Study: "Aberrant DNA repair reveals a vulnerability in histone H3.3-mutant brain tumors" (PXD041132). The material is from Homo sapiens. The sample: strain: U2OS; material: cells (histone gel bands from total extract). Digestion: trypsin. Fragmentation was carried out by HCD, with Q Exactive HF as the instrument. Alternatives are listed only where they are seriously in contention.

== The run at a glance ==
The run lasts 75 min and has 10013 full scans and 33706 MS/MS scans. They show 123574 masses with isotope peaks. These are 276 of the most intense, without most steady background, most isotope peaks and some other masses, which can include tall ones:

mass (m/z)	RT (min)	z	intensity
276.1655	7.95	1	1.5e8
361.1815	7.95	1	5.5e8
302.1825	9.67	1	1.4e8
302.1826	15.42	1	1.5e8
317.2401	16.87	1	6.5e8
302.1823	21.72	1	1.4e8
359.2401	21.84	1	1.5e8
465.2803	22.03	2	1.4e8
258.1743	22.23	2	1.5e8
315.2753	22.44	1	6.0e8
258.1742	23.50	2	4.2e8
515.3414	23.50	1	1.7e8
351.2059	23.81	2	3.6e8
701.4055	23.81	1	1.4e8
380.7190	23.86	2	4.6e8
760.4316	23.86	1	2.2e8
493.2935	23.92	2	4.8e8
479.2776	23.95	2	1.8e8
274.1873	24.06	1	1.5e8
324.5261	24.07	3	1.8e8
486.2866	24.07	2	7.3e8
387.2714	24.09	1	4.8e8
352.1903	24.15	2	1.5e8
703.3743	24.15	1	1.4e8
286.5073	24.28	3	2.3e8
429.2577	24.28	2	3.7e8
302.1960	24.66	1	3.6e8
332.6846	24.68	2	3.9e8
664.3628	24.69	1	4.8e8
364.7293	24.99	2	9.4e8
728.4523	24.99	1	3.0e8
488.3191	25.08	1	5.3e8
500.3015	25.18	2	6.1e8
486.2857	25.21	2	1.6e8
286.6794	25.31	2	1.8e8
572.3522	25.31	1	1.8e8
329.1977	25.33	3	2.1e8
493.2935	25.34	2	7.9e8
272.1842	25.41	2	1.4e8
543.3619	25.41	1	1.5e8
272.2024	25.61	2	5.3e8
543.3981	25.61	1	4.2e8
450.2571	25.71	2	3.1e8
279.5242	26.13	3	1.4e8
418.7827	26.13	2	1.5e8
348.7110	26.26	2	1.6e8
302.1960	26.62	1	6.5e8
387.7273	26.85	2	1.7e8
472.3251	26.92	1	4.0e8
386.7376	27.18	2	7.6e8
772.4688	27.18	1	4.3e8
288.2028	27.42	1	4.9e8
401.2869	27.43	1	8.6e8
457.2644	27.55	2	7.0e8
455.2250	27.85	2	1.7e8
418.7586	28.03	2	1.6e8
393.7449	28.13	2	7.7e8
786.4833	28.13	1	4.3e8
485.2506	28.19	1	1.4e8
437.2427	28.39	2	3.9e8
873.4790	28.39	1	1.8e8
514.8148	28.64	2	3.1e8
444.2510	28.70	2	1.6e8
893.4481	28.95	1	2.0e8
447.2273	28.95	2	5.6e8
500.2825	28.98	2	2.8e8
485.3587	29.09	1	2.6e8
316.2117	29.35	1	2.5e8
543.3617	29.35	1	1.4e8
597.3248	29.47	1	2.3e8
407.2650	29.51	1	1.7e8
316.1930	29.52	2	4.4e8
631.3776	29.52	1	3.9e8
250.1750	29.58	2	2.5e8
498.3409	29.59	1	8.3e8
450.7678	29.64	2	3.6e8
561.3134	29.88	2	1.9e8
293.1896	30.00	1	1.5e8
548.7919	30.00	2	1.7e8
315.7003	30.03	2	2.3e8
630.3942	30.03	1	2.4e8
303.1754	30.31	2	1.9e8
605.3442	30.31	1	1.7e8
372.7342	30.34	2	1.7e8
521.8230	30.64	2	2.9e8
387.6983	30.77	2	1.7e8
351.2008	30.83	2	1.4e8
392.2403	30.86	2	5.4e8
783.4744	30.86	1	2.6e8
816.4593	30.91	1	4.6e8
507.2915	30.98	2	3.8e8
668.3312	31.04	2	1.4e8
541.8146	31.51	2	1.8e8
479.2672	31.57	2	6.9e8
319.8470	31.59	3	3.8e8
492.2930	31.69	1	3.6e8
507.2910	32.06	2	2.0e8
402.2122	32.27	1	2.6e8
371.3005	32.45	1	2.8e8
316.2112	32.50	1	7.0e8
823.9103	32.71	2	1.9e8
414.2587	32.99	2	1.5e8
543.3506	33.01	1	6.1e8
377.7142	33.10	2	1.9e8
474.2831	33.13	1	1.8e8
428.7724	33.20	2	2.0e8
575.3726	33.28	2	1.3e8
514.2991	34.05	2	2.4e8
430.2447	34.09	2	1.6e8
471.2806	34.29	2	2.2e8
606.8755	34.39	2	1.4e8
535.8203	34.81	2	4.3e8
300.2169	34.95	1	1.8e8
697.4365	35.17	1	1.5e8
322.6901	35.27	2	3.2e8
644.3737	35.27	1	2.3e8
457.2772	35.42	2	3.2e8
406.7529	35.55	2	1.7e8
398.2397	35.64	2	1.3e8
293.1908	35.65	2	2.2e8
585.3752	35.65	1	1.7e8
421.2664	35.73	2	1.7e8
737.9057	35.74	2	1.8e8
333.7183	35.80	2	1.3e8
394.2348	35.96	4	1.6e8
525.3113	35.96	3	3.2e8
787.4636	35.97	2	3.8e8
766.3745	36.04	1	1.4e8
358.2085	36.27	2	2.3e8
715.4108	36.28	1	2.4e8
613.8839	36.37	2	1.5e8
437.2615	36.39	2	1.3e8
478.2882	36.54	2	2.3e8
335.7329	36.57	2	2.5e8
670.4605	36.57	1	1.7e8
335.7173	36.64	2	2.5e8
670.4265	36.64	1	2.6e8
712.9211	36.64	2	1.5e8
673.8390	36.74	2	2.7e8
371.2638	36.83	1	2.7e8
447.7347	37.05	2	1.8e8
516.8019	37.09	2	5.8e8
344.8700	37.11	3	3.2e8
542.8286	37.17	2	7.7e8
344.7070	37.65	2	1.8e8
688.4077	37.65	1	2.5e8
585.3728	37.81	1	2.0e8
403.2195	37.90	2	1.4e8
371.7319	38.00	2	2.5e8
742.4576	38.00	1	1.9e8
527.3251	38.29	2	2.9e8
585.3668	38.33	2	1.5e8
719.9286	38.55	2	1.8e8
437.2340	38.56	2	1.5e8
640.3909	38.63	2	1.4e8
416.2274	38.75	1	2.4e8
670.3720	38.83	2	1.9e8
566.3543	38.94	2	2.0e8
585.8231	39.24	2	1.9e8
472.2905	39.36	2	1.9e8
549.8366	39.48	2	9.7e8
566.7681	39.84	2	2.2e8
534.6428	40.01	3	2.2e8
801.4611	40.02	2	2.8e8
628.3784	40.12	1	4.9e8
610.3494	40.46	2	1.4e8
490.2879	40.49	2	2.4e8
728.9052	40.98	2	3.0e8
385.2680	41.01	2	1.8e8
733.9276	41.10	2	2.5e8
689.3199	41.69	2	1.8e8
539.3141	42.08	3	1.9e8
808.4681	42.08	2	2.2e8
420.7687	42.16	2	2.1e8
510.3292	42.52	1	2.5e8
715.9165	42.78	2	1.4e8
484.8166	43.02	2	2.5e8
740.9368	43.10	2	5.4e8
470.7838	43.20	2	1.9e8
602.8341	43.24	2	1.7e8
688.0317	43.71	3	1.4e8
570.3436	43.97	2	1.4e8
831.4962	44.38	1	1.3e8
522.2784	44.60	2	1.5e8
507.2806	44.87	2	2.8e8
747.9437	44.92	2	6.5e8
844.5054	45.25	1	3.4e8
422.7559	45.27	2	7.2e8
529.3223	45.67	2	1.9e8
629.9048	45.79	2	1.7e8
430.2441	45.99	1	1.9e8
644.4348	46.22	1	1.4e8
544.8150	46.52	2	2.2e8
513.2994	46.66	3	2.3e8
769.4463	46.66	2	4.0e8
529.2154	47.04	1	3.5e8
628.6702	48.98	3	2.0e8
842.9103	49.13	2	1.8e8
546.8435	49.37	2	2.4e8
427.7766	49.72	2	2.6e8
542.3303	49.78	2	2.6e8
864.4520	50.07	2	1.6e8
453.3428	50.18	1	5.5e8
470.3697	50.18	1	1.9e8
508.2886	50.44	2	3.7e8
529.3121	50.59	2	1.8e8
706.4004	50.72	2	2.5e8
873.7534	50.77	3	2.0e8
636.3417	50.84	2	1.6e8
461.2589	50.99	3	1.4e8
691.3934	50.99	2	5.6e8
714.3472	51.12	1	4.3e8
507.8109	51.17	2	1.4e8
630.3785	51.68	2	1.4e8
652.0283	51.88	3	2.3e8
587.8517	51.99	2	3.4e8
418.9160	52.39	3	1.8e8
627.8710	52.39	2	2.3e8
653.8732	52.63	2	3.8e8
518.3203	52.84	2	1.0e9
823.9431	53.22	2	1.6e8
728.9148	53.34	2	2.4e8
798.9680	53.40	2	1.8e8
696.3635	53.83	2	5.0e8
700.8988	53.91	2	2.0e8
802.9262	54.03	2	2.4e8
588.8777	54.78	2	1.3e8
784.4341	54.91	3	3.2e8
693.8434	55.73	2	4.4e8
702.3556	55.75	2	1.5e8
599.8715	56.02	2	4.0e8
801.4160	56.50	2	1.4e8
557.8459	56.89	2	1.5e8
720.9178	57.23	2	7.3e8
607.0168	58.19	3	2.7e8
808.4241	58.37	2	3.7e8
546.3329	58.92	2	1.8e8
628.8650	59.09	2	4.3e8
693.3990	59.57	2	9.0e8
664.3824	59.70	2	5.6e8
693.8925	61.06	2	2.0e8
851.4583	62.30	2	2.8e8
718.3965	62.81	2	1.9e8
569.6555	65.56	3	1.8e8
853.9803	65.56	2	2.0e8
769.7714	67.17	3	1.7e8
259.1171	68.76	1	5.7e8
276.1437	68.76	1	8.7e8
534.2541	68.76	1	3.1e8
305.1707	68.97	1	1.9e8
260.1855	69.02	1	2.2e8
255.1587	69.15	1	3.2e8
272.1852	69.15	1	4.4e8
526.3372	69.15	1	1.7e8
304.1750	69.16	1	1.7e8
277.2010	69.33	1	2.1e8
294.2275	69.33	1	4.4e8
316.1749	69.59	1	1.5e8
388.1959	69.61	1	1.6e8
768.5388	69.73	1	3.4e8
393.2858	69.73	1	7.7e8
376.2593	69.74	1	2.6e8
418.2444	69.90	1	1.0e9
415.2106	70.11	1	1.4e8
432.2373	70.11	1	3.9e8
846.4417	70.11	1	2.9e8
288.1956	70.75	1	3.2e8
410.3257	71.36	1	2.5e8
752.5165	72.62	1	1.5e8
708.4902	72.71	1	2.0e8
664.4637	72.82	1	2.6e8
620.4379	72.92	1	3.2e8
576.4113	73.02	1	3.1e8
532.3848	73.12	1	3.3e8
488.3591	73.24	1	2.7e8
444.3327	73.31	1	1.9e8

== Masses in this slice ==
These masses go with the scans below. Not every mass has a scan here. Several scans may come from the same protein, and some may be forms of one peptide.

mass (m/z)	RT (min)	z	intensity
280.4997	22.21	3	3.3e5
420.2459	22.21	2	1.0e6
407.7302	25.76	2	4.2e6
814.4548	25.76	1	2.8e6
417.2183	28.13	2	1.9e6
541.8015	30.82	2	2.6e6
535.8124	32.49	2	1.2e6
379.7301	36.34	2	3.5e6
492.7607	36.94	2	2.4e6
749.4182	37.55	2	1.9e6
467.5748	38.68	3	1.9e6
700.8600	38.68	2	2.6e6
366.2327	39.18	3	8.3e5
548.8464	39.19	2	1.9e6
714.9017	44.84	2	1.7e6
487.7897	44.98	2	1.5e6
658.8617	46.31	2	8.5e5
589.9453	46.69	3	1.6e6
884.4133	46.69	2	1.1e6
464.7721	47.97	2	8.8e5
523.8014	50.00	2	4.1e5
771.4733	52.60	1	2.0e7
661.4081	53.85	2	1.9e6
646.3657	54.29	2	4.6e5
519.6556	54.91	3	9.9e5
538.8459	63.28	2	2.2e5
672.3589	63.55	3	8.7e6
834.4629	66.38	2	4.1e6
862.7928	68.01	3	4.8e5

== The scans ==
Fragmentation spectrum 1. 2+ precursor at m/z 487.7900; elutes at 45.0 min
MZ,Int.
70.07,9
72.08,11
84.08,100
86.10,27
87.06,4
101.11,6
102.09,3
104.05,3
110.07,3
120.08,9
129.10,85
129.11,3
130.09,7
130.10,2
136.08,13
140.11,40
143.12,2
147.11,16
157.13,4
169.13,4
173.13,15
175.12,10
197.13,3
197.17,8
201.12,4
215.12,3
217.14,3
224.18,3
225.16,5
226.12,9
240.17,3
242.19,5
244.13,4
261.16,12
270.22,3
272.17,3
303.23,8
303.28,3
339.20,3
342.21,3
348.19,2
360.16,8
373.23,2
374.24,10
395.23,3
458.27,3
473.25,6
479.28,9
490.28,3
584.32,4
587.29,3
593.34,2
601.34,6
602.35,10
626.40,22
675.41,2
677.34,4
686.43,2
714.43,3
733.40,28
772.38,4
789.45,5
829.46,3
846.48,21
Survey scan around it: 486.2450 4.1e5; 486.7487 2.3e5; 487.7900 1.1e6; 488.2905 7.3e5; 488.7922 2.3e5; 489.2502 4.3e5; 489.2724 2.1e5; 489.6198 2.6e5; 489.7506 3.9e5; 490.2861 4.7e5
Rank 1: KLMLDLNK 0.99
Protein: Trifunctional enzyme subunit beta, mitochondrial (HADHB, P55084)
Fragment assignments: Imm-K-NH3 at 84.08, Imm-L/I at 86.10, Imm-N at 87.06, a1 at 101.11, Imm-M at 104.05, y1-H2O at 129.10, y1-NH3 at 130.09, y1 at 147.11, b2-H2O at 224.18, b2-NH3 at 225.16, b2 at 242.19, y2-NH3 at 244.13, y2 at 261.16, internal MLD at 360.16, b3 at 373.23, y3 at 374.24, internal LMLD at 473.25, precursor-NH3++ at 479.28, b5 at 601.34, y5 at 602.35, a6 at 686.43, b6 at 714.43, y6 at 733.40, y7-NH3 at 829.46, y7 at 846.48

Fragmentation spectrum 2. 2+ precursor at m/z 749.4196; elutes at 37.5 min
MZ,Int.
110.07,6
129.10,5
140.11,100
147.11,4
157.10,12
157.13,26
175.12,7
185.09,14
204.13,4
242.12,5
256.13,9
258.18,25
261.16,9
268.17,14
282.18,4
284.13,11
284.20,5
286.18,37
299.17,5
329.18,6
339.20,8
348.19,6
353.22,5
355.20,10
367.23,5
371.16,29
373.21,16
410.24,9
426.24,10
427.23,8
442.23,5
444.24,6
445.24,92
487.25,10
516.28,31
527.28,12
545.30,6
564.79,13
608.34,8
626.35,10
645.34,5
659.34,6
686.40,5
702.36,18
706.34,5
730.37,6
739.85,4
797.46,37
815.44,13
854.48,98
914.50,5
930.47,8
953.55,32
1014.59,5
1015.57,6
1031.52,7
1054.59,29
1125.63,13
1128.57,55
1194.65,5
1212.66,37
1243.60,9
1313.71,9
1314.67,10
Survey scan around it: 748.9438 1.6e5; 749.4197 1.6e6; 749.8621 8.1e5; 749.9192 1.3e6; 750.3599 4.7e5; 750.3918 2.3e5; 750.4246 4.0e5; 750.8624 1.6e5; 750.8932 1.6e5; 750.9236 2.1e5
Rank 1: K(+56.03)TSATVGPK(+56.03)APSGGK 0.90
Protein: Histone H2AX (H2AX, P16104)
Fragment assignments: y1-H2O at 129.10, y1 at 147.11, internal VG at 157.10, a1 at 157.13, internal PS at 185.09, y2 at 204.13, internal PSG at 242.12, internal APS at 256.13, a2 at 258.18, y3 at 261.16, b2-H2O at 268.17, internal PK(+56.03) at 282.18, b2 at 286.18, internal ATVG at 329.18, internal GPK(+56.03) at 339.20, y4 at 348.19, internal PK(+56.03)A at 353.22, b3-H2O at 355.20, b3 at 373.21, internal GPK(+56.03)A at 410.24, b4-H2O at 426.24, y5-H2O at 427.23, b4 at 444.24, y5 at 445.24, y6 at 516.28, b5-H2O at 527.28, b5 at 545.30, b6-H2O at 626.35, y8 at 797.46, y9 at 854.48, y10 at 953.55, y11 at 1054.59, y12 at 1125.63, y13-H2O at 1194.65, y13 at 1212.66, y14 at 1313.71

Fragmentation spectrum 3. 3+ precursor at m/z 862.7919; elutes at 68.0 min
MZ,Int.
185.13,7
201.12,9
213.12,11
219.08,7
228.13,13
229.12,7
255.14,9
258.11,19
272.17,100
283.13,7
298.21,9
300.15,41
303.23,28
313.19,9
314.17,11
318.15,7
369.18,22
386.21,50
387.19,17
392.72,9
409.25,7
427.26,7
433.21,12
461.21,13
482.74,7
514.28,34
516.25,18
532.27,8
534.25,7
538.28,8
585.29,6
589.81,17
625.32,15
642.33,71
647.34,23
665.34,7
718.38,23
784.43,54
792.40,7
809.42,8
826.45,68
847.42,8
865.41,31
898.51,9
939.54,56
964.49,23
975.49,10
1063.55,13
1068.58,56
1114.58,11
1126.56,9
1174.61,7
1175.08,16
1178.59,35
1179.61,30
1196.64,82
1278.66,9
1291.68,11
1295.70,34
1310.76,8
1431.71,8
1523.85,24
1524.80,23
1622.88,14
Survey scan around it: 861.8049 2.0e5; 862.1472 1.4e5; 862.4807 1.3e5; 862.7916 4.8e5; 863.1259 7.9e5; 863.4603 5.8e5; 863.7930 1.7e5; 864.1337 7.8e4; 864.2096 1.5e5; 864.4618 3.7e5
Rank 1: DK(+56.03)SFLAM(+15.99)VVDIVQELK(+56.03)QQNPR 0.90
Protein: Pyridoxal kinase (PDXK, O00764)
Fragment assignments: internal LA at 185.13, internal DI-CO at 201.12, internal AM(+15.99) at 219.08, internal VQ at 228.13, internal DI at 229.12, y2-NH3 at 255.14, internal QE at 258.11, y2 at 272.17, b2-NH3 at 283.13, internal LK(+56.03) at 298.21, b2 at 300.15, internal K(+56.03)Q at 313.19, internal VVD at 314.17, internal AM(+15.99)V at 318.15, b3-H2O at 369.18, y3 at 386.21, b3 at 387.19, internal ELK(+56.03)-H2O at 409.25, internal ELK(+56.03) at 427.26, b7++ at 433.21, internal M(+15.99)VVD at 461.21, b8++ at 482.74, y4 at 514.28, b4-H2O at 516.25, b4 at 534.25, y9-H2O++ at 589.81, y5-NH3 at 625.32, y5 at 642.33, b5 at 647.34, b6 at 718.38, y6-NH3 at 809.42, y6 at 826.45, b7 at 865.41, y7 at 939.54, b8 at 964.49, b9 at 1063.55, y8 at 1068.58, b10-CH4SO at 1114.58, b10 at 1178.59, y9-NH3 at 1179.61, y9 at 1196.64, b11 at 1291.68, y10 at 1295.70, y13 at 1622.88

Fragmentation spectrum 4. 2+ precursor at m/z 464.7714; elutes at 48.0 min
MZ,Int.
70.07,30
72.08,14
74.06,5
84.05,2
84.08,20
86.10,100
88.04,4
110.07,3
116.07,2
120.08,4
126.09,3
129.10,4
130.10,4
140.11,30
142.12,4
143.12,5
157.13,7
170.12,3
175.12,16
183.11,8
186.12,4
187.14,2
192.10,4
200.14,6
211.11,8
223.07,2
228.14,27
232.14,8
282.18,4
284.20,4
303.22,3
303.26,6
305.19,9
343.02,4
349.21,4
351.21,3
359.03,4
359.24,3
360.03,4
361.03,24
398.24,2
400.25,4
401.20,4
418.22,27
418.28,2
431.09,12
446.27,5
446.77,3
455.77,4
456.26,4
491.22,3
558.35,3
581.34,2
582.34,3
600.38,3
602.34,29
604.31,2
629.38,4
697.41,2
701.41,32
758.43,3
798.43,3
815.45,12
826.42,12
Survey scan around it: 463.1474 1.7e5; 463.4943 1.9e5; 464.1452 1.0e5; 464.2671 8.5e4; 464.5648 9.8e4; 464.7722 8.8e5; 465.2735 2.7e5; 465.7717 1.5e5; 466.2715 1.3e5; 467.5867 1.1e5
Rank 1: LNVK(+56.03)WGR 0.90
Protein: Pre-mRNA-splicing factor RBM22 (RBM22, Q9NW64)
Fragment assignments: Imm-V at 72.08, Imm-L/I at 86.10, y1 at 175.12, a2 at 200.14, b2-NH3 at 211.11, b2 at 228.14, y2 at 232.14, internal VK(+56.03) at 284.20, b5++ at 349.21, y5++ at 351.21, internal NVK(+56.03) at 398.24, y3-NH3 at 401.20, y3 at 418.22, precursor-H2O++ at 455.77, precursor-NH3++ at 456.26, y4 at 602.34, b5 at 697.41, y5 at 701.41, y6-NH3 at 798.43, y6 at 815.45

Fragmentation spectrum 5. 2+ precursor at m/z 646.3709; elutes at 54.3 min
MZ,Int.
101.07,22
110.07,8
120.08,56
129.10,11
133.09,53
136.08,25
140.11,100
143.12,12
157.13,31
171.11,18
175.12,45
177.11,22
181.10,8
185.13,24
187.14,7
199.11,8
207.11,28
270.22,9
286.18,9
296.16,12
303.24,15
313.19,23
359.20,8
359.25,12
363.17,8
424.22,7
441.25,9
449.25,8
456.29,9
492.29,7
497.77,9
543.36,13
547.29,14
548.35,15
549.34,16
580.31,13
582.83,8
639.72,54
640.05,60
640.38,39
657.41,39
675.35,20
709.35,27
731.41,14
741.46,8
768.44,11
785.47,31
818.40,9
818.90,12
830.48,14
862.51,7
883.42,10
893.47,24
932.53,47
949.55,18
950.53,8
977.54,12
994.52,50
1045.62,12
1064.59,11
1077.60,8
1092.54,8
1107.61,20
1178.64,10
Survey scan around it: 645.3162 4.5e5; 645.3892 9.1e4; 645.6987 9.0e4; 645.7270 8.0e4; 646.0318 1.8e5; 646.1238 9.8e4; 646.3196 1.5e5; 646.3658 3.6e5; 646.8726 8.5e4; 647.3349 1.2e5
Rank 1: not identified

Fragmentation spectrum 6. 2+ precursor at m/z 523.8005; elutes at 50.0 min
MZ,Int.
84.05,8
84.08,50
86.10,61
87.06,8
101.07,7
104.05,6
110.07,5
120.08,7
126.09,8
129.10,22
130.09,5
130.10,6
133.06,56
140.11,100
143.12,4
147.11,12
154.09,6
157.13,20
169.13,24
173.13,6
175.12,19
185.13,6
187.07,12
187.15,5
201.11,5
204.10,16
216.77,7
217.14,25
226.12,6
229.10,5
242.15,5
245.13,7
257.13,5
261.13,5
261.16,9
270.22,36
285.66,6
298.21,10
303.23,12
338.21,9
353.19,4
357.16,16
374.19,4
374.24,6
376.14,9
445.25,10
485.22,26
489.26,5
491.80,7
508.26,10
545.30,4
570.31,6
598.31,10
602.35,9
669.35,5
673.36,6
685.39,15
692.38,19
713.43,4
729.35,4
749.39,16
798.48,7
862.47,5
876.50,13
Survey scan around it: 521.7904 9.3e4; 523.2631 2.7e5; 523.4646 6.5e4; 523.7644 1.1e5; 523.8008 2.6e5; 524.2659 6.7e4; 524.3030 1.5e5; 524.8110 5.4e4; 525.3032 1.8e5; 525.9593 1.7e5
Against scan 1, this peptide measures about 72.02 Da heavier. Recurring here: that scan's y1, y2, y3 and y5. Moved by the same mass: scan 1's b3 to 445.25, b5 to 673.36.
Rank 1: K(+56.03)LM(+15.99)LDLNK 0.70
Protein: Trifunctional enzyme subunit beta, mitochondrial (HADHB, P55084), if the peptide is right
Fragment assignments: Imm-K-NH3 at 84.08, Imm-L/I at 86.10, Imm-N at 87.06, Imm-M at 104.05, y1-H2O at 129.10, y1-NH3 at 130.09, y1 at 147.11, a1 at 157.13, y4++ at 245.13, y2 at 261.16, a2 at 270.22, b2 at 298.21, y3 at 374.24, b3 at 445.25, y4 at 489.26, precursor-CH4SO++ at 491.80, y5 at 602.35, b5 at 673.36, y6-CH4SO at 685.39, y6 at 749.39, y7 at 862.47

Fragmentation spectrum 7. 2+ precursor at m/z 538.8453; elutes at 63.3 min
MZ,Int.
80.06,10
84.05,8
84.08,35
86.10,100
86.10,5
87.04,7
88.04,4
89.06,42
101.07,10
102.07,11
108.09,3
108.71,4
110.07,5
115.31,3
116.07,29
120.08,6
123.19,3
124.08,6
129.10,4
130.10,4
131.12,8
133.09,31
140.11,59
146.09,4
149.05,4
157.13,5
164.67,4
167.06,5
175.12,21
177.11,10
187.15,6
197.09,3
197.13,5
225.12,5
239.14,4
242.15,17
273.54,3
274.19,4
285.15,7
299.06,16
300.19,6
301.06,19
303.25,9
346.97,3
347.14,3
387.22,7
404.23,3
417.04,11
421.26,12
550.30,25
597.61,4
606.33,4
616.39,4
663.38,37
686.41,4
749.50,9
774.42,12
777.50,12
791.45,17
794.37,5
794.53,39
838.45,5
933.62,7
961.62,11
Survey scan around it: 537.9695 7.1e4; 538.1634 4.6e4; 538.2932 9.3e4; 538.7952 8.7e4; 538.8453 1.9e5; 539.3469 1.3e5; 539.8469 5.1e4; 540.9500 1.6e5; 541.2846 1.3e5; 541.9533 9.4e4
Rank 1: no confident match

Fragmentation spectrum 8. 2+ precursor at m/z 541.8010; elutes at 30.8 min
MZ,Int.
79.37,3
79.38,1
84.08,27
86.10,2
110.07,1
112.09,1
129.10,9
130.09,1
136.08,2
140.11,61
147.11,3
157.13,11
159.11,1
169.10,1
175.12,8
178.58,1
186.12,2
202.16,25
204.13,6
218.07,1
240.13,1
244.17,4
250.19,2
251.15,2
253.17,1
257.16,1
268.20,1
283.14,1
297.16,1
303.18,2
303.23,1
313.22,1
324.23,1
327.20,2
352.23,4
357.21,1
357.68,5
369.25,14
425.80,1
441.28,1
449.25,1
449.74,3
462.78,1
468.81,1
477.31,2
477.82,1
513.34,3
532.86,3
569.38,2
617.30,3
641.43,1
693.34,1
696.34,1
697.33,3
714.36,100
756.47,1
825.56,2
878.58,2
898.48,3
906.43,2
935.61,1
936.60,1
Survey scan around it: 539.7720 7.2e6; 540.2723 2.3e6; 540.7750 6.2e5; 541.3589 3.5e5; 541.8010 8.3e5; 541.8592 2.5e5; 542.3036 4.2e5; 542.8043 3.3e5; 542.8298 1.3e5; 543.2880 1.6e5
Rank 1: K(+56.03)K(+56.03)PGQEGAR 0.90
Protein: Small ribosomal subunit protein uS9m (MRPS9, P82933)
Fragment assignments: Imm-R-NH3 at 112.09, a1 at 157.13, y1 at 175.12, internal PGQ at 283.14, y3 at 303.18, b2-NH3 at 352.23, y7++ at 357.68, b2 at 369.25, y8++ at 449.74, y6 at 617.30, y7-H2O at 696.34, y7-NH3 at 697.33, y7 at 714.36, y8 at 898.48

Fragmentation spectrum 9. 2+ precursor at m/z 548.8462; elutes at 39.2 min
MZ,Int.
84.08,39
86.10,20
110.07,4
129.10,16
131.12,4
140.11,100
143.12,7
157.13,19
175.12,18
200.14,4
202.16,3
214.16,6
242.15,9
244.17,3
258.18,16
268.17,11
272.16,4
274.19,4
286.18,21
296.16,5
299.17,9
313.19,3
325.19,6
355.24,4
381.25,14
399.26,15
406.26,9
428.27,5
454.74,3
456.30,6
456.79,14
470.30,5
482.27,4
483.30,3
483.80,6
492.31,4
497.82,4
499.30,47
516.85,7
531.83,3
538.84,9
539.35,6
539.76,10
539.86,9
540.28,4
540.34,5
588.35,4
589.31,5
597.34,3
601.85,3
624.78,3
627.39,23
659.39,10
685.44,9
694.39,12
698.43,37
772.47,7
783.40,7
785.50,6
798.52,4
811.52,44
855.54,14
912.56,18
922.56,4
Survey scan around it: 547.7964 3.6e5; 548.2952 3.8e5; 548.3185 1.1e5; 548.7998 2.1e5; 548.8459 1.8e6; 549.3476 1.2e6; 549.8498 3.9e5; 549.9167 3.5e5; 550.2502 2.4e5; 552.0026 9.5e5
Rank 1: K(+56.03)TLAKPNIR 0.90
Protein: Trifunctional enzyme subunit beta, mitochondrial (HADHB, P55084)
Fragment assignments: Imm-K-NH3 at 84.08, Imm-L/I at 86.10, a1 at 157.13, y1 at 175.12, internal AK at 200.14, a2 at 258.18, b2-H2O at 268.17, b2 at 286.18, internal PNI at 325.19, b3-H2O at 381.25, b3 at 399.26, y7++ at 406.26, y8++ at 456.79, b4 at 470.30, y4-NH3 at 482.27, y4 at 499.30, y5 at 627.39, y6 at 698.43, y7 at 811.52, y8 at 912.56

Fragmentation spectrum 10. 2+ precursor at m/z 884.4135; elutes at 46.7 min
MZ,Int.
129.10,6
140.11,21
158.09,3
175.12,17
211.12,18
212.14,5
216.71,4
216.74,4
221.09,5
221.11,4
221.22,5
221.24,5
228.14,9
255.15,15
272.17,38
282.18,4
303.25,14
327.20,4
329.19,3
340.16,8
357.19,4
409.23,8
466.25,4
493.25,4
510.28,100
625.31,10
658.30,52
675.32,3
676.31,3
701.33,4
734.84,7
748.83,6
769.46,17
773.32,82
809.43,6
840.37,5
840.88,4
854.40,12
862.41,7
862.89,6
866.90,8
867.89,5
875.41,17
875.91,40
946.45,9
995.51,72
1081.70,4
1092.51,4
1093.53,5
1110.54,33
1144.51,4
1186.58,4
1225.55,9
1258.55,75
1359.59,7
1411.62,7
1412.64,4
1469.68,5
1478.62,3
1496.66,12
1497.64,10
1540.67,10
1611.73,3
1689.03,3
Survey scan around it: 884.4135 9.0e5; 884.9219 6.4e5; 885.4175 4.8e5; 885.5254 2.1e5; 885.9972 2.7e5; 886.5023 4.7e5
Rank 1: AREWDDWK(+56.03)DTHPR 0.90
Protein: Immunoglobulin-binding protein 1 (IGBP1, P78318) (or a close relative)
Fragment assignments: y1-NH3 at 158.09, y1 at 175.12, b2-NH3 at 211.12, b2 at 228.14, y2-NH3 at 255.15, y2 at 272.17, a3 at 329.19, b3-NH3 at 340.16, b3 at 357.19, y3 at 409.23, y4-NH3 at 493.25, y4 at 510.28, y5 at 625.31, b5 at 658.30, b11++ at 748.83, b6 at 773.32, y6 at 809.43, precursor-H2O++ at 875.41, precursor-NH3++ at 875.91, y7 at 995.51, y8-H2O at 1092.51, y8-NH3 at 1093.53, y8 at 1110.54, y9 at 1225.55, b9 at 1258.55, b10 at 1359.59, y10 at 1411.62, b11 at 1496.66, y11 at 1540.67

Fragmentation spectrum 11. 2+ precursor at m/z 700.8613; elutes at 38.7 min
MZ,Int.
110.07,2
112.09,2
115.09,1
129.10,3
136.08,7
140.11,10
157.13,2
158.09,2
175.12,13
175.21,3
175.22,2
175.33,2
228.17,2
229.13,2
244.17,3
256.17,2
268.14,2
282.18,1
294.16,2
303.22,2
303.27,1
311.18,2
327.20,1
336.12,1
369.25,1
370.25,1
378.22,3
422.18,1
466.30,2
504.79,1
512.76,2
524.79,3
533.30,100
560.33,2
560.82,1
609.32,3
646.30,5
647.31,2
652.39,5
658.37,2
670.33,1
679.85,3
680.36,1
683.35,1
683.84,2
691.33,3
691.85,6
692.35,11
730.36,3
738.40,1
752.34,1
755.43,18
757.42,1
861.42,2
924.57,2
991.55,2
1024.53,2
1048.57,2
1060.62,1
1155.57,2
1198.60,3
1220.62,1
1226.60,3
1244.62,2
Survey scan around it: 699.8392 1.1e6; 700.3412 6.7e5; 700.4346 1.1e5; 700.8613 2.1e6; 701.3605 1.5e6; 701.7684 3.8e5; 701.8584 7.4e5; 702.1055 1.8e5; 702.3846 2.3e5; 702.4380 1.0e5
Rank 1: YGDGPRPPK(+56.03)MAR 0.90
Protein: ATP-dependent RNA helicase A (DHX9, Q08211)
Fragment assignments: Imm-R-NH3 at 112.09, Imm-Y at 136.08, y1-NH3 at 158.09, y1 at 175.12, y2-NH3 at 229.13, internal PK(+56.03) at 282.18, internal GPR at 311.18, b3 at 336.12, y6++ at 378.22, y8++ at 504.79, b9++ at 512.76, y9-NH3++ at 524.79, y9++ at 533.30, b6 at 646.30, y5 at 658.37, precursor-NH3++ at 692.35, y6-NH3 at 738.40, y6 at 755.43, y8-NH3 at 991.55, b9 at 1024.53, y9-NH3 at 1048.57, b10 at 1155.57, a11 at 1198.60, y11-NH3 at 1220.62, b11 at 1226.60

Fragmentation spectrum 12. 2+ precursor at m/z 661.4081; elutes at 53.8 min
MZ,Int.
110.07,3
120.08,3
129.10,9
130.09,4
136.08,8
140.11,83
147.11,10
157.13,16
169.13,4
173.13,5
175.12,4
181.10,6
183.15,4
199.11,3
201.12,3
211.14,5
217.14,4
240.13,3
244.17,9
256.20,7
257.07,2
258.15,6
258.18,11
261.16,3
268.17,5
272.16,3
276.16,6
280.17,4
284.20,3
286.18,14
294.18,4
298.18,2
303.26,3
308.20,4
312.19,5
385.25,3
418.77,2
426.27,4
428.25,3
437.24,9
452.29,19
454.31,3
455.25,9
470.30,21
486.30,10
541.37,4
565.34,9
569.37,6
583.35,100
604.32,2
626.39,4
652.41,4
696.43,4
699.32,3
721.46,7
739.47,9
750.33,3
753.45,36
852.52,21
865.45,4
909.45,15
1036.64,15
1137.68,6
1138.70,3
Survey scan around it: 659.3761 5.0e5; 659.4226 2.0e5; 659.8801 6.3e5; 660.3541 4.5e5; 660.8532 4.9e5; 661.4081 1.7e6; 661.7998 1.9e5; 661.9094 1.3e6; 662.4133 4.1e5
Rank 1: K(+56.03)TK(+56.03)VGLPPLEK 0.90
Protein: Trifunctional enzyme subunit beta, mitochondrial (HADHB, P55084)
Fragment assignments: y1-H2O at 129.10, y1-NH3 at 130.09, y1 at 147.11, a1 at 157.13, internal LP-CO at 183.15, internal LP at 211.14, internal K(+56.03)V-CO at 256.20, y2-H2O at 258.15, a2 at 258.18, b2-H2O at 268.17, y2 at 276.16, internal K(+56.03)V at 284.20, b2 at 286.18, internal LPP at 308.20, internal TK(+56.03)V at 385.25, b7++ at 418.77, internal PPLE at 437.24, b3-H2O at 452.29, internal K(+56.03)VGL at 454.31, b3 at 470.30, y4 at 486.30, a4 at 541.37, y5-H2O at 565.34, b4 at 569.37, y5 at 583.35, b5 at 626.39, precursor-H2O++ at 652.41, y6 at 696.43, b6-H2O at 721.46, b6 at 739.47, y7 at 753.45, y8 at 852.52, y9 at 1036.64, y10 at 1137.68

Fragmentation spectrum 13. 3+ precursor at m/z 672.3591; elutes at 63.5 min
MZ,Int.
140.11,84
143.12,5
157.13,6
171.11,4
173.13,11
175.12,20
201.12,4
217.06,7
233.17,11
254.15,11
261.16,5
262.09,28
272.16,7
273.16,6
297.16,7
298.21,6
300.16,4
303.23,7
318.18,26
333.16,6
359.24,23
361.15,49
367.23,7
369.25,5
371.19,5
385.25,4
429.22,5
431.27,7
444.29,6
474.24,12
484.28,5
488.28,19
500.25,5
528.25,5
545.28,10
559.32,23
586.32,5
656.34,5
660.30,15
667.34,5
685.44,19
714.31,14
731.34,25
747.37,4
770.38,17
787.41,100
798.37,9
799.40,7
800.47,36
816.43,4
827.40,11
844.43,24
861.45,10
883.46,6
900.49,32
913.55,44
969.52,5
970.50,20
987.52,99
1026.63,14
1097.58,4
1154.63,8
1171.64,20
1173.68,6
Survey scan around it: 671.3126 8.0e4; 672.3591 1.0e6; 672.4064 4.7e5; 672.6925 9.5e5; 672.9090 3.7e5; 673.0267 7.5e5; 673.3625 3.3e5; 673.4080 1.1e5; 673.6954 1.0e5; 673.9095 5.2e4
Rank 1: M(+15.99)NVLADALK(+56.03)SINNAEK(+56.03)R 0.90
Protein: Small ribosomal subunit protein uS8 (RPS15A, P62244)
Fragment assignments: internal SI-CO at 173.13, y1 at 175.12, internal SI at 201.12, internal K(+56.03)S-H2O at 254.15, b2 at 262.09, internal K(+56.03)S at 272.16, b3-CH4SO at 297.16, internal LK(+56.03) at 298.21, internal LAD at 300.16, a3 at 333.16, y2 at 359.24, b3 at 361.15, internal LK(+56.03)S-H2O at 367.23, internal ALK(+56.03) at 369.25, internal LADA at 371.19, internal LK(+56.03)S at 385.25, b4 at 474.24, internal DALK(+56.03) at 484.28, y3 at 488.28, b5-NH3 at 528.25, b5 at 545.28, y4 at 559.32, y9++ at 586.32, y5-NH3 at 656.34, b6 at 660.30, b7-CH4SO at 667.34, b7-NH3 at 714.31, b7 at 731.34, y6-NH3 at 770.38, y6 at 787.41, a8 at 816.43, b8-NH3 at 827.40, b8 at 844.43, y7-NH3 at 883.46, y7 at 900.49, y8-NH3 at 970.50, y8 at 987.52, b10-H2O at 1097.58, y9-NH3 at 1154.63, y9 at 1171.64

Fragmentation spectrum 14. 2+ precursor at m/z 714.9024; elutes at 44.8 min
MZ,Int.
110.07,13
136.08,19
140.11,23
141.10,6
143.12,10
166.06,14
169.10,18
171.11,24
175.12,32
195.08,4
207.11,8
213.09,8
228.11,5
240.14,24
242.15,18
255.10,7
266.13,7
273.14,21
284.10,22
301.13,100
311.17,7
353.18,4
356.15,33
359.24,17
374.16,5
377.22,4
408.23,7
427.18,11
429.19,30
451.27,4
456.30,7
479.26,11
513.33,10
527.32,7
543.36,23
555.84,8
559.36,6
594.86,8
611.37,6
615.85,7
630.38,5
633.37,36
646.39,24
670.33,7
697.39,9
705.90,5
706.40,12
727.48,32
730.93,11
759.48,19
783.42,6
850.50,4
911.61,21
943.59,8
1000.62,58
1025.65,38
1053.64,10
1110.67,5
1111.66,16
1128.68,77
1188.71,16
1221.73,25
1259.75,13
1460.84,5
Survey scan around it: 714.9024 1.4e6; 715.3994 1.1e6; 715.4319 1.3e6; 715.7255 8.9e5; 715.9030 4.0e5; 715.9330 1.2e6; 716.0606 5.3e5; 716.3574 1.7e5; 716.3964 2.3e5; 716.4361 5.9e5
Rank 1: YHQGK(+56.03)ISSLK(+56.03)R 0.90
Protein: Mevalonate kinase (MVK, Q03426)
Fragment assignments: Imm-H at 110.07, Imm-Y at 136.08, y1 at 175.12, internal GK(+56.03) at 242.15, internal HQ at 266.13, a2 at 273.14, b2 at 301.13, y2 at 359.24, b3 at 429.19, y9-H2O++ at 555.84, y4 at 559.36, y10++ at 633.37, y5 at 646.39, b5 at 670.33, precursor-H2O++ at 705.90, precursor-NH3++ at 706.40, y6 at 759.48, b6 at 783.42, y7 at 943.59, y8 at 1000.62, y9-H2O at 1110.67, y9-NH3 at 1111.66, y9 at 1128.68

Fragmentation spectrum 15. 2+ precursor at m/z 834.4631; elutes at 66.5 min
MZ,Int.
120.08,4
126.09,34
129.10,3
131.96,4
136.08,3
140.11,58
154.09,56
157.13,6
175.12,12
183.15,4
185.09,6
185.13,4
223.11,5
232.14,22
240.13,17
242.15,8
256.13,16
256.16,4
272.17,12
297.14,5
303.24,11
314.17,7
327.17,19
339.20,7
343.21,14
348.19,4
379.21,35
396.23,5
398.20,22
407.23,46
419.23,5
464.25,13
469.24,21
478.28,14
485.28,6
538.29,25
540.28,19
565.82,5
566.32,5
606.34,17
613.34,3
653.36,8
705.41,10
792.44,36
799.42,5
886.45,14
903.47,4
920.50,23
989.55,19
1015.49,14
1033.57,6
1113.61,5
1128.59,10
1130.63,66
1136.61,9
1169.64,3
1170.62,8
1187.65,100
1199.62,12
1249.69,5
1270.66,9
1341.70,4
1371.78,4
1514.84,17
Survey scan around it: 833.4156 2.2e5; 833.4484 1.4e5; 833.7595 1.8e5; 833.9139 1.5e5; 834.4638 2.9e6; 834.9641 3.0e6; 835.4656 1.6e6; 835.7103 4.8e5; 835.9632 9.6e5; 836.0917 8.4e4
Rank 1: AIAYLFPSGLFEK(+56.03)R 0.40
Protein: Small ribosomal subunit protein uS9m (MRPS9, P82933), if the peptide is right
Fragment assignments: Imm-F at 120.08, Imm-Y at 136.08, a2 at 157.13, y1 at 175.12, b2 at 185.13, b3 at 256.16, b4 at 419.23, b9 at 920.50, y8 at 989.55, b10 at 1033.57, y9 at 1136.61, y10 at 1249.69

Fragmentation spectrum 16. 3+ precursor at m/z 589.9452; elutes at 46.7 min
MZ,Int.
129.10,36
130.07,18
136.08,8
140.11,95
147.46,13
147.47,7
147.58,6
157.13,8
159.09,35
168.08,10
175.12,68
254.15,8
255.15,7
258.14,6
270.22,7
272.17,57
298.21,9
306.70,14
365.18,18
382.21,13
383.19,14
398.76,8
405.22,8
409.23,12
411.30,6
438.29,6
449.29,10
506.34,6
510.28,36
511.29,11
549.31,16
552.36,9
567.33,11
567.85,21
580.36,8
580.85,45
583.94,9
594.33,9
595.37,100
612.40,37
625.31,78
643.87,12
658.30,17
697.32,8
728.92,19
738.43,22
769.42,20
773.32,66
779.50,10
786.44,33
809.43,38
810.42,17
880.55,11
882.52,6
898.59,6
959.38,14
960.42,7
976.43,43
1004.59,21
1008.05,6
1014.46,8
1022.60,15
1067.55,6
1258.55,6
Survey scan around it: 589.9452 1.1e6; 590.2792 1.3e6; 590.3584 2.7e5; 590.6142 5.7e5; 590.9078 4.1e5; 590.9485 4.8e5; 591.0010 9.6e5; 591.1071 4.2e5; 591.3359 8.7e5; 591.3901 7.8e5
Same neutral mass as scan 10, at another charge and at about the same time. The peaks in common include that scan's b6, b9, y1, y2, y3, y4, y5 and y6.
Rank 1: AREWDDWK(+56.03)DTHPR 0.90
Protein: Immunoglobulin-binding protein 1 (IGBP1, P78318) (or a close relative)
Fragment assignments: Imm-W at 159.09, y1 at 175.12, y2-NH3 at 255.15, y2 at 272.17, y6++ at 405.22, y3 at 409.23, y4 at 510.28, precursor-H2O+++ at 583.94, y5 at 625.31, b5 at 658.30, y10-H2O++ at 697.32, b6 at 773.32, y6 at 809.43, b9 at 1258.55

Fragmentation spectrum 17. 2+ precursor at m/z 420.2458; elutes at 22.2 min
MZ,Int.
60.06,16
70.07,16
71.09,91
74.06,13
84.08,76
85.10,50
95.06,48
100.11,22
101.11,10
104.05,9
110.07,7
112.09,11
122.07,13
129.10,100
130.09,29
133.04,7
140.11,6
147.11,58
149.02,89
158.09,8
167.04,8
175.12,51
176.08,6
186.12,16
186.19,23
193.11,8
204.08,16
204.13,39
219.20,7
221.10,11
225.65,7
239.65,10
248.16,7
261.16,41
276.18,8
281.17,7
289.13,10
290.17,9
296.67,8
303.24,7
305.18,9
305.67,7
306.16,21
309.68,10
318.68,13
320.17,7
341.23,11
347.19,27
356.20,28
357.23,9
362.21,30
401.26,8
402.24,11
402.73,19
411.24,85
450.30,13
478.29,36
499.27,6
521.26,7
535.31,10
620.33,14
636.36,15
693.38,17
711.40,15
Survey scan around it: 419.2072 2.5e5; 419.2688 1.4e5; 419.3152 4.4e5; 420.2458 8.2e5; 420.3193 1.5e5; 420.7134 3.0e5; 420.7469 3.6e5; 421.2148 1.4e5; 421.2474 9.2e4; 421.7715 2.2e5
Rank 1: RK(+56.03)HTGGK 0.90
Protein: Small ribosomal subunit protein uS8 (RPS15A, P62244)
Fragment assignments: Imm-T at 74.06, Imm-K-NH3 at 84.08, Imm-K at 101.11, Imm-H at 110.07, Imm-R-NH3 at 112.09, y1-H2O at 129.10, y1-NH3 at 130.09, y1 at 147.11, y2-H2O at 186.12, y2 at 204.13, y3 at 261.16, b4-H2O++ at 281.17, b4++ at 290.17, b5-H2O++ at 309.68, b5++ at 318.68, b2 at 341.23, b6++ at 347.19, y4 at 362.21, precursor-H2O++ at 411.24, a3 at 450.30, b3 at 478.29, y5 at 499.27, b5 at 636.36, b6 at 693.38

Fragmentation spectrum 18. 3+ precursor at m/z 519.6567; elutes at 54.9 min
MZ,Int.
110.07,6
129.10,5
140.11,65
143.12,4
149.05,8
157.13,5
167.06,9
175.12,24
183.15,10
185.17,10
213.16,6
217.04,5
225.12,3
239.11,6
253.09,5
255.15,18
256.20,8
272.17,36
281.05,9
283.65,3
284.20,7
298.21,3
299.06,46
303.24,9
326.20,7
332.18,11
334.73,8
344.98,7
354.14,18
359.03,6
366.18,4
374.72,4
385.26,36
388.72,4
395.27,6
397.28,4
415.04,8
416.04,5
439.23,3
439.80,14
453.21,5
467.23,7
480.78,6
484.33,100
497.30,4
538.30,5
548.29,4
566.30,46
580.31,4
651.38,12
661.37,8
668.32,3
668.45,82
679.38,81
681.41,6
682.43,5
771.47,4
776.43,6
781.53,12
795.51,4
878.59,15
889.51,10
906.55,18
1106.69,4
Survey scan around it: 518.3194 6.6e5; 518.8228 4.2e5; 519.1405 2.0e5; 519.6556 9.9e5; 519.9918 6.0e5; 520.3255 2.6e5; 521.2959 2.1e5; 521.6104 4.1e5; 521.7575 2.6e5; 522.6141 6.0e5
Rank 1: IVTHDIPIK(+56.03)VIPR 0.90
Protein: Checkpoint protein HUS1 (HUS1, O60921)
Fragment assignments: Imm-H at 110.07, y1 at 175.12, a2 at 185.17, b2 at 213.16, internal TH at 239.11, internal HD at 253.09, y2-NH3 at 255.15, internal K(+56.03)V-CO at 256.20, y2 at 272.17, b5++ at 283.65, internal K(+56.03)V at 284.20, internal IK(+56.03) at 298.21, y5++ at 334.73, internal THD at 354.14, internal HDI at 366.18, y3 at 385.26, b7++ at 388.72, internal PIK(+56.03) at 395.27, internal IK(+56.03)V at 397.28, y7++ at 439.80, internal VTHD at 453.21, internal THDI at 467.23, y4 at 484.33, a5 at 538.30, b5-H2O at 548.29, b5 at 566.30, a6 at 651.38, b6-H2O at 661.37, y5 at 668.45, b6 at 679.38, b7 at 776.43, y6 at 781.53, y7 at 878.59, b8 at 889.51, y9 at 1106.69

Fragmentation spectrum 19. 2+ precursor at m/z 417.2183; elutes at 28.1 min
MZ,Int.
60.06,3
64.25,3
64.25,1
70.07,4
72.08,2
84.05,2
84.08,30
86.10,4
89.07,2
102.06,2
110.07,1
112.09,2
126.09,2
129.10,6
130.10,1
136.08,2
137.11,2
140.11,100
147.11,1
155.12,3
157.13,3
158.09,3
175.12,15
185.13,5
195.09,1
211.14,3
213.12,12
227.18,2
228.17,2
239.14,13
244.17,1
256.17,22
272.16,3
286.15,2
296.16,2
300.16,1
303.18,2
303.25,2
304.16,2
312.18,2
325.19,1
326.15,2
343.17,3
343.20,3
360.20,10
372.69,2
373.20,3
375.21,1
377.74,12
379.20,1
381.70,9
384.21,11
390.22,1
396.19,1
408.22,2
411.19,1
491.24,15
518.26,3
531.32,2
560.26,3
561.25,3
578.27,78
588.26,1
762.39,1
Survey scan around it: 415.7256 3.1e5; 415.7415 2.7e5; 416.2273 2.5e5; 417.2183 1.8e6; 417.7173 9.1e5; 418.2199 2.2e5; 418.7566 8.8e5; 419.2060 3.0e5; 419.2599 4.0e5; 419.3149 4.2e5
Rank 1: AK(+56.03)SMGQR 0.90
Protein: Trifunctional enzyme subunit beta, mitochondrial (HADHB, P55084)
Fragment assignments: Imm-Q-NH3 at 84.05, Imm-R-NH3 at 112.09, y1-NH3 at 158.09, y1 at 175.12, a2 at 228.17, b2-NH3 at 239.14, internal K(+56.03)S-CO at 244.17, b2 at 256.17, internal K(+56.03)S at 272.16, y2-NH3 at 286.15, y2 at 303.18, y3-NH3 at 343.17, b3 at 343.20, y3 at 360.20, y6-H2O++ at 372.69, y6++ at 381.70, precursor-H2O++ at 408.22, y4 at 491.24, y5-H2O at 560.26, y5-NH3 at 561.25, y5 at 578.27, y6 at 762.39

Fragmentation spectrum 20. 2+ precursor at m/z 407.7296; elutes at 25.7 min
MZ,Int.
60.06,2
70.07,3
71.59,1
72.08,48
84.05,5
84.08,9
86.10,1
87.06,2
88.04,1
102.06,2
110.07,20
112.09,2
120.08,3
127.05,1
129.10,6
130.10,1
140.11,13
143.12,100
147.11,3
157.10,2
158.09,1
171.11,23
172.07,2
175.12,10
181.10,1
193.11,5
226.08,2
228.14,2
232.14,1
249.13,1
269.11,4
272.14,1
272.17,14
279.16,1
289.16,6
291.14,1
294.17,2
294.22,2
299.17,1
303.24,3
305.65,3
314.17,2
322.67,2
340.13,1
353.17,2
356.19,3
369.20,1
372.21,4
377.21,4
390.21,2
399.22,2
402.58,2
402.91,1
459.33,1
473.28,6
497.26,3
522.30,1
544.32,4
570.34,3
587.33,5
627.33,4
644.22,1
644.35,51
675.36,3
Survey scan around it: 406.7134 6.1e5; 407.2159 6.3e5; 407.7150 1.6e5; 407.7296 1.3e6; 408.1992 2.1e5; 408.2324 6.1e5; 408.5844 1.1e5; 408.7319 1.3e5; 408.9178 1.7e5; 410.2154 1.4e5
Rank 1: AVGNK(+56.03)NR 0.90
Protein: ATP-dependent RNA helicase A (DHX9, Q08211)
Fragment assignments: Imm-V at 72.08, Imm-N at 87.06, Imm-R-NH3 at 112.09, internal VG-CO at 129.10, a2 at 143.12, internal VG at 157.10, y1-NH3 at 158.09, b2 at 171.11, internal GN at 172.07, y1 at 175.12, b3 at 228.14, y2-NH3 at 272.14, y2 at 289.16, y4++ at 294.17, internal NK(+56.03) at 299.17, y5-NH3++ at 314.17, y5++ at 322.67, internal GNK(+56.03) at 356.19, y6++ at 372.21, precursor-NH3++ at 399.22, y3 at 473.28, y4 at 587.33, y5-NH3 at 627.33, y5 at 644.35

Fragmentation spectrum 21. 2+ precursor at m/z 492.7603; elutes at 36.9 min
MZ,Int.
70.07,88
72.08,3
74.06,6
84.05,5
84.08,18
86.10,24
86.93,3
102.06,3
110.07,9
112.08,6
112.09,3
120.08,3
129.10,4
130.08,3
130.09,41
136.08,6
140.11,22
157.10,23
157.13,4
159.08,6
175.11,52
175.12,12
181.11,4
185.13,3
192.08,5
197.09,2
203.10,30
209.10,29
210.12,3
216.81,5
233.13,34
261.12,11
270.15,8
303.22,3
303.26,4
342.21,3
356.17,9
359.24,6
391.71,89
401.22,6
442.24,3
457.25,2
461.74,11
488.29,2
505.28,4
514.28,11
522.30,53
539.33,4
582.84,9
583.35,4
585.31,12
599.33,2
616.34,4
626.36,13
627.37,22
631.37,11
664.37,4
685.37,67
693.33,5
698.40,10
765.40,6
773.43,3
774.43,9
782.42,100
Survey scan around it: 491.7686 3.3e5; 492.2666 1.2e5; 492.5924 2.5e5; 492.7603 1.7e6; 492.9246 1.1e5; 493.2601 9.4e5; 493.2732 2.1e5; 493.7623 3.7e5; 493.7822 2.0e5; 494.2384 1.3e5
Rank 1: TTPYYK(+56.03)R 0.90
Protein: Pre-mRNA-splicing factor RBM22 (RBM22, Q9NW64)
Fragment assignments: Imm-P at 70.07, a1 at 74.06, Imm-R-NH3 at 112.09, Imm-Y at 136.08, a2 at 175.11, y1 at 175.12, b2 at 203.10, internal PY-CO at 233.13, internal PY at 261.12, y2-NH3 at 342.21, y2 at 359.24, y5++ at 391.71, y6++ at 442.24, y3-NH3 at 505.28, y3 at 522.30, y4 at 685.37, y5 at 782.42

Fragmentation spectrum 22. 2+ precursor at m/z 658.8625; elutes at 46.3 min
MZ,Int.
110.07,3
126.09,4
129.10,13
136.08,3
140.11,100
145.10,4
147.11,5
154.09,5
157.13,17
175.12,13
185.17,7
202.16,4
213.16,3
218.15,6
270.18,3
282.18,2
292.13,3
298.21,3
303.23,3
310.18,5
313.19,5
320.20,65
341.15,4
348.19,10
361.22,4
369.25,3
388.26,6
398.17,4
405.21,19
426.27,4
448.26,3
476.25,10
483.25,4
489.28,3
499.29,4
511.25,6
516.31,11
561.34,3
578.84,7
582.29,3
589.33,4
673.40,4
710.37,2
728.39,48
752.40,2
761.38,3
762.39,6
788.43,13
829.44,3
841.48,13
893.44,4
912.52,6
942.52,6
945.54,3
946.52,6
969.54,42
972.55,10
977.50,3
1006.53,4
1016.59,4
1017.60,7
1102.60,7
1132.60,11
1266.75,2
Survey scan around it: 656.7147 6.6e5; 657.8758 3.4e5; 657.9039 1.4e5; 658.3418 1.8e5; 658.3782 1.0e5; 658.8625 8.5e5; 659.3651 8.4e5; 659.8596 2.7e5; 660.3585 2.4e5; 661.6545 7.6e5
Rank 1: K(+56.03)YGALPDQGIAK 0.90
Protein: Immunoglobulin-binding protein 1 (IGBP1, P78318)
Fragment assignments: y1-H2O at 129.10, Imm-Y at 136.08, y1 at 147.11, a1 at 157.13, y2 at 218.15, internal ALP at 282.18, internal YGA at 292.13, a2 at 320.20, internal PDQ at 341.15, b2 at 348.19, y4 at 388.26, internal PDQG at 398.17, b3 at 405.21, a4 at 448.26, b4 at 476.25, y5-NH3 at 499.29, internal PDQGI at 511.25, y5 at 516.31, a5 at 561.34, internal PDQGIA at 582.29, b5 at 589.33, y7 at 728.39, y8 at 841.48, y9 at 912.52, y10 at 969.54, y11 at 1132.60

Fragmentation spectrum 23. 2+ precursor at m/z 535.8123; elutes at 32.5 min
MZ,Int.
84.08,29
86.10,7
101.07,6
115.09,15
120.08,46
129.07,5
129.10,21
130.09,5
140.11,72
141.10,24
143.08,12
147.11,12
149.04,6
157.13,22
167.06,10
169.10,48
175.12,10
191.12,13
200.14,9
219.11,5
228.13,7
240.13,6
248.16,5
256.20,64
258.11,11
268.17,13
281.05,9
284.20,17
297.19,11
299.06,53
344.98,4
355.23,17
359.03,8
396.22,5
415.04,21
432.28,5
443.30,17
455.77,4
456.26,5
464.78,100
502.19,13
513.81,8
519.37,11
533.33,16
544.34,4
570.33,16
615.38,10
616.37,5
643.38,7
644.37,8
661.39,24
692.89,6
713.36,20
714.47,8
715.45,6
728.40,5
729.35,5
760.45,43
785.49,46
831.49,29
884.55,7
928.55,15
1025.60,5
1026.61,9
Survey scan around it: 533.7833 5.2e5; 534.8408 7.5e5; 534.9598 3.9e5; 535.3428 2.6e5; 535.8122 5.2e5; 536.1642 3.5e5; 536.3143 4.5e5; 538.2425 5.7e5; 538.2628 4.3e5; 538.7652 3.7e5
Rank 1: AAPAVQTK(+56.03)TK 0.90
Protein: Trifunctional enzyme subunit beta, mitochondrial (HADHB, P55084)
Fragment assignments: Imm-K-NH3 at 84.08, Imm-Q at 101.07, a2 at 115.09, y1-H2O at 129.10, y1-NH3 at 130.09, b2 at 143.08, y1 at 147.11, b3 at 240.13, y2 at 248.16, internal PAV at 268.17, internal PAVQ at 396.22, y3 at 432.28, y8-H2O++ at 455.77, y8-NH3++ at 456.26, y8++ at 464.78, y4 at 533.33, y5-H2O at 643.38, y5 at 661.39, y6 at 760.45, y7 at 831.49, y8 at 928.55

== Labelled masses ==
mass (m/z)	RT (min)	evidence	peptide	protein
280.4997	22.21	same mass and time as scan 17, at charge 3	RK(+56.03)HTGGK	RPS15A
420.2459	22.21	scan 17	RK(+56.03)HTGGK	RPS15A
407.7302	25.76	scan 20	AVGNK(+56.03)NR	DHX9
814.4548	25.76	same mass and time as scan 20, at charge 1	AVGNK(+56.03)NR	DHX9
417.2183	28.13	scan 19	AK(+56.03)SMGQR	HADHB
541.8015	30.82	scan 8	K(+56.03)K(+56.03)PGQEGAR	MRPS9
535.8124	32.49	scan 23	AAPAVQTK(+56.03)TK	HADHB
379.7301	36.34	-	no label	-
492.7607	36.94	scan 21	TTPYYK(+56.03)R	RBM22
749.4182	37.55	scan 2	K(+56.03)TSATVGPK(+56.03)APSGGK	H2AX
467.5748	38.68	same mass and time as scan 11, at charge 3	YGDGPRPPK(+56.03)MAR	DHX9
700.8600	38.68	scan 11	YGDGPRPPK(+56.03)MAR	DHX9
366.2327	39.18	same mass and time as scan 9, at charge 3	K(+56.03)TLAKPNIR	HADHB
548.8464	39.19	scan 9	K(+56.03)TLAKPNIR	HADHB
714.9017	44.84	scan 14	YHQGK(+56.03)ISSLK(+56.03)R	MVK
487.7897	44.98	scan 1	KLMLDLNK	HADHB
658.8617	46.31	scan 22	K(+56.03)YGALPDQGIAK	IGBP1
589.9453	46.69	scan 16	AREWDDWK(+56.03)DTHPR	IGBP1 (or a close relative)
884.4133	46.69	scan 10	AREWDDWK(+56.03)DTHPR	IGBP1 (or a close relative)
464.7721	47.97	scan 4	LNVK(+56.03)WGR	RBM22
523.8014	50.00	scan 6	K(+56.03)LM(+15.99)LDLNK (uncertain)	HADHB, if the peptide is right
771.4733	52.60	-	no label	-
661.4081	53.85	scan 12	K(+56.03)TK(+56.03)VGLPPLEK	HADHB
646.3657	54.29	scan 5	no label	-
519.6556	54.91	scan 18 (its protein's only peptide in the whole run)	IVTHDIPIK(+56.03)VIPR	HUS1 (rests on one peptide)
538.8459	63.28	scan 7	no label	-
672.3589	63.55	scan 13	M(+15.99)NVLADALK(+56.03)SINNAEK(+56.03)R	RPS15A
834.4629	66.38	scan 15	AIAYLFPSGLFEK(+56.03)R (only a guess)	MRPS9, if the peptide is right
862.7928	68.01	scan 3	DK(+56.03)SFLAM(+15.99)VVDIVQELK(+56.03)QQNPR	PDXK

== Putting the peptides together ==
- Scans 1, 9, 12, 19 and 23: 5 peptides of Trifunctional enzyme subunit beta, mitochondrial (HADHB, P55084). These scans cover residues 34-52, 181-195 and 406-416 of its 474 residues. Scan 6 may belong here too.
- Scans 4 and 21: 2 peptides of Pre-mRNA-splicing factor RBM22 (RBM22, Q9NW64). These scans cover residues 153-159 and 298-304 of its 420 residues.
- Scans 10, 16 and 22: 2 peptides of Immunoglobulin-binding protein 1 (IGBP1, P78318). These scans cover residues 276-287 and 318-330 of its 339 residues. 1 of the peptides could also come from a close relative.
- Scans 11 and 20: 2 peptides of ATP-dependent RNA helicase A (DHX9, Q08211). These scans cover residues 25-31 and 1155-1166 of its 1270 residues.
- Scans 13 and 17: 2 peptides of Small ribosomal subunit protein uS8 (RPS15A, P62244). These scans cover residues 4-20 and 118-124 of its 130 residues.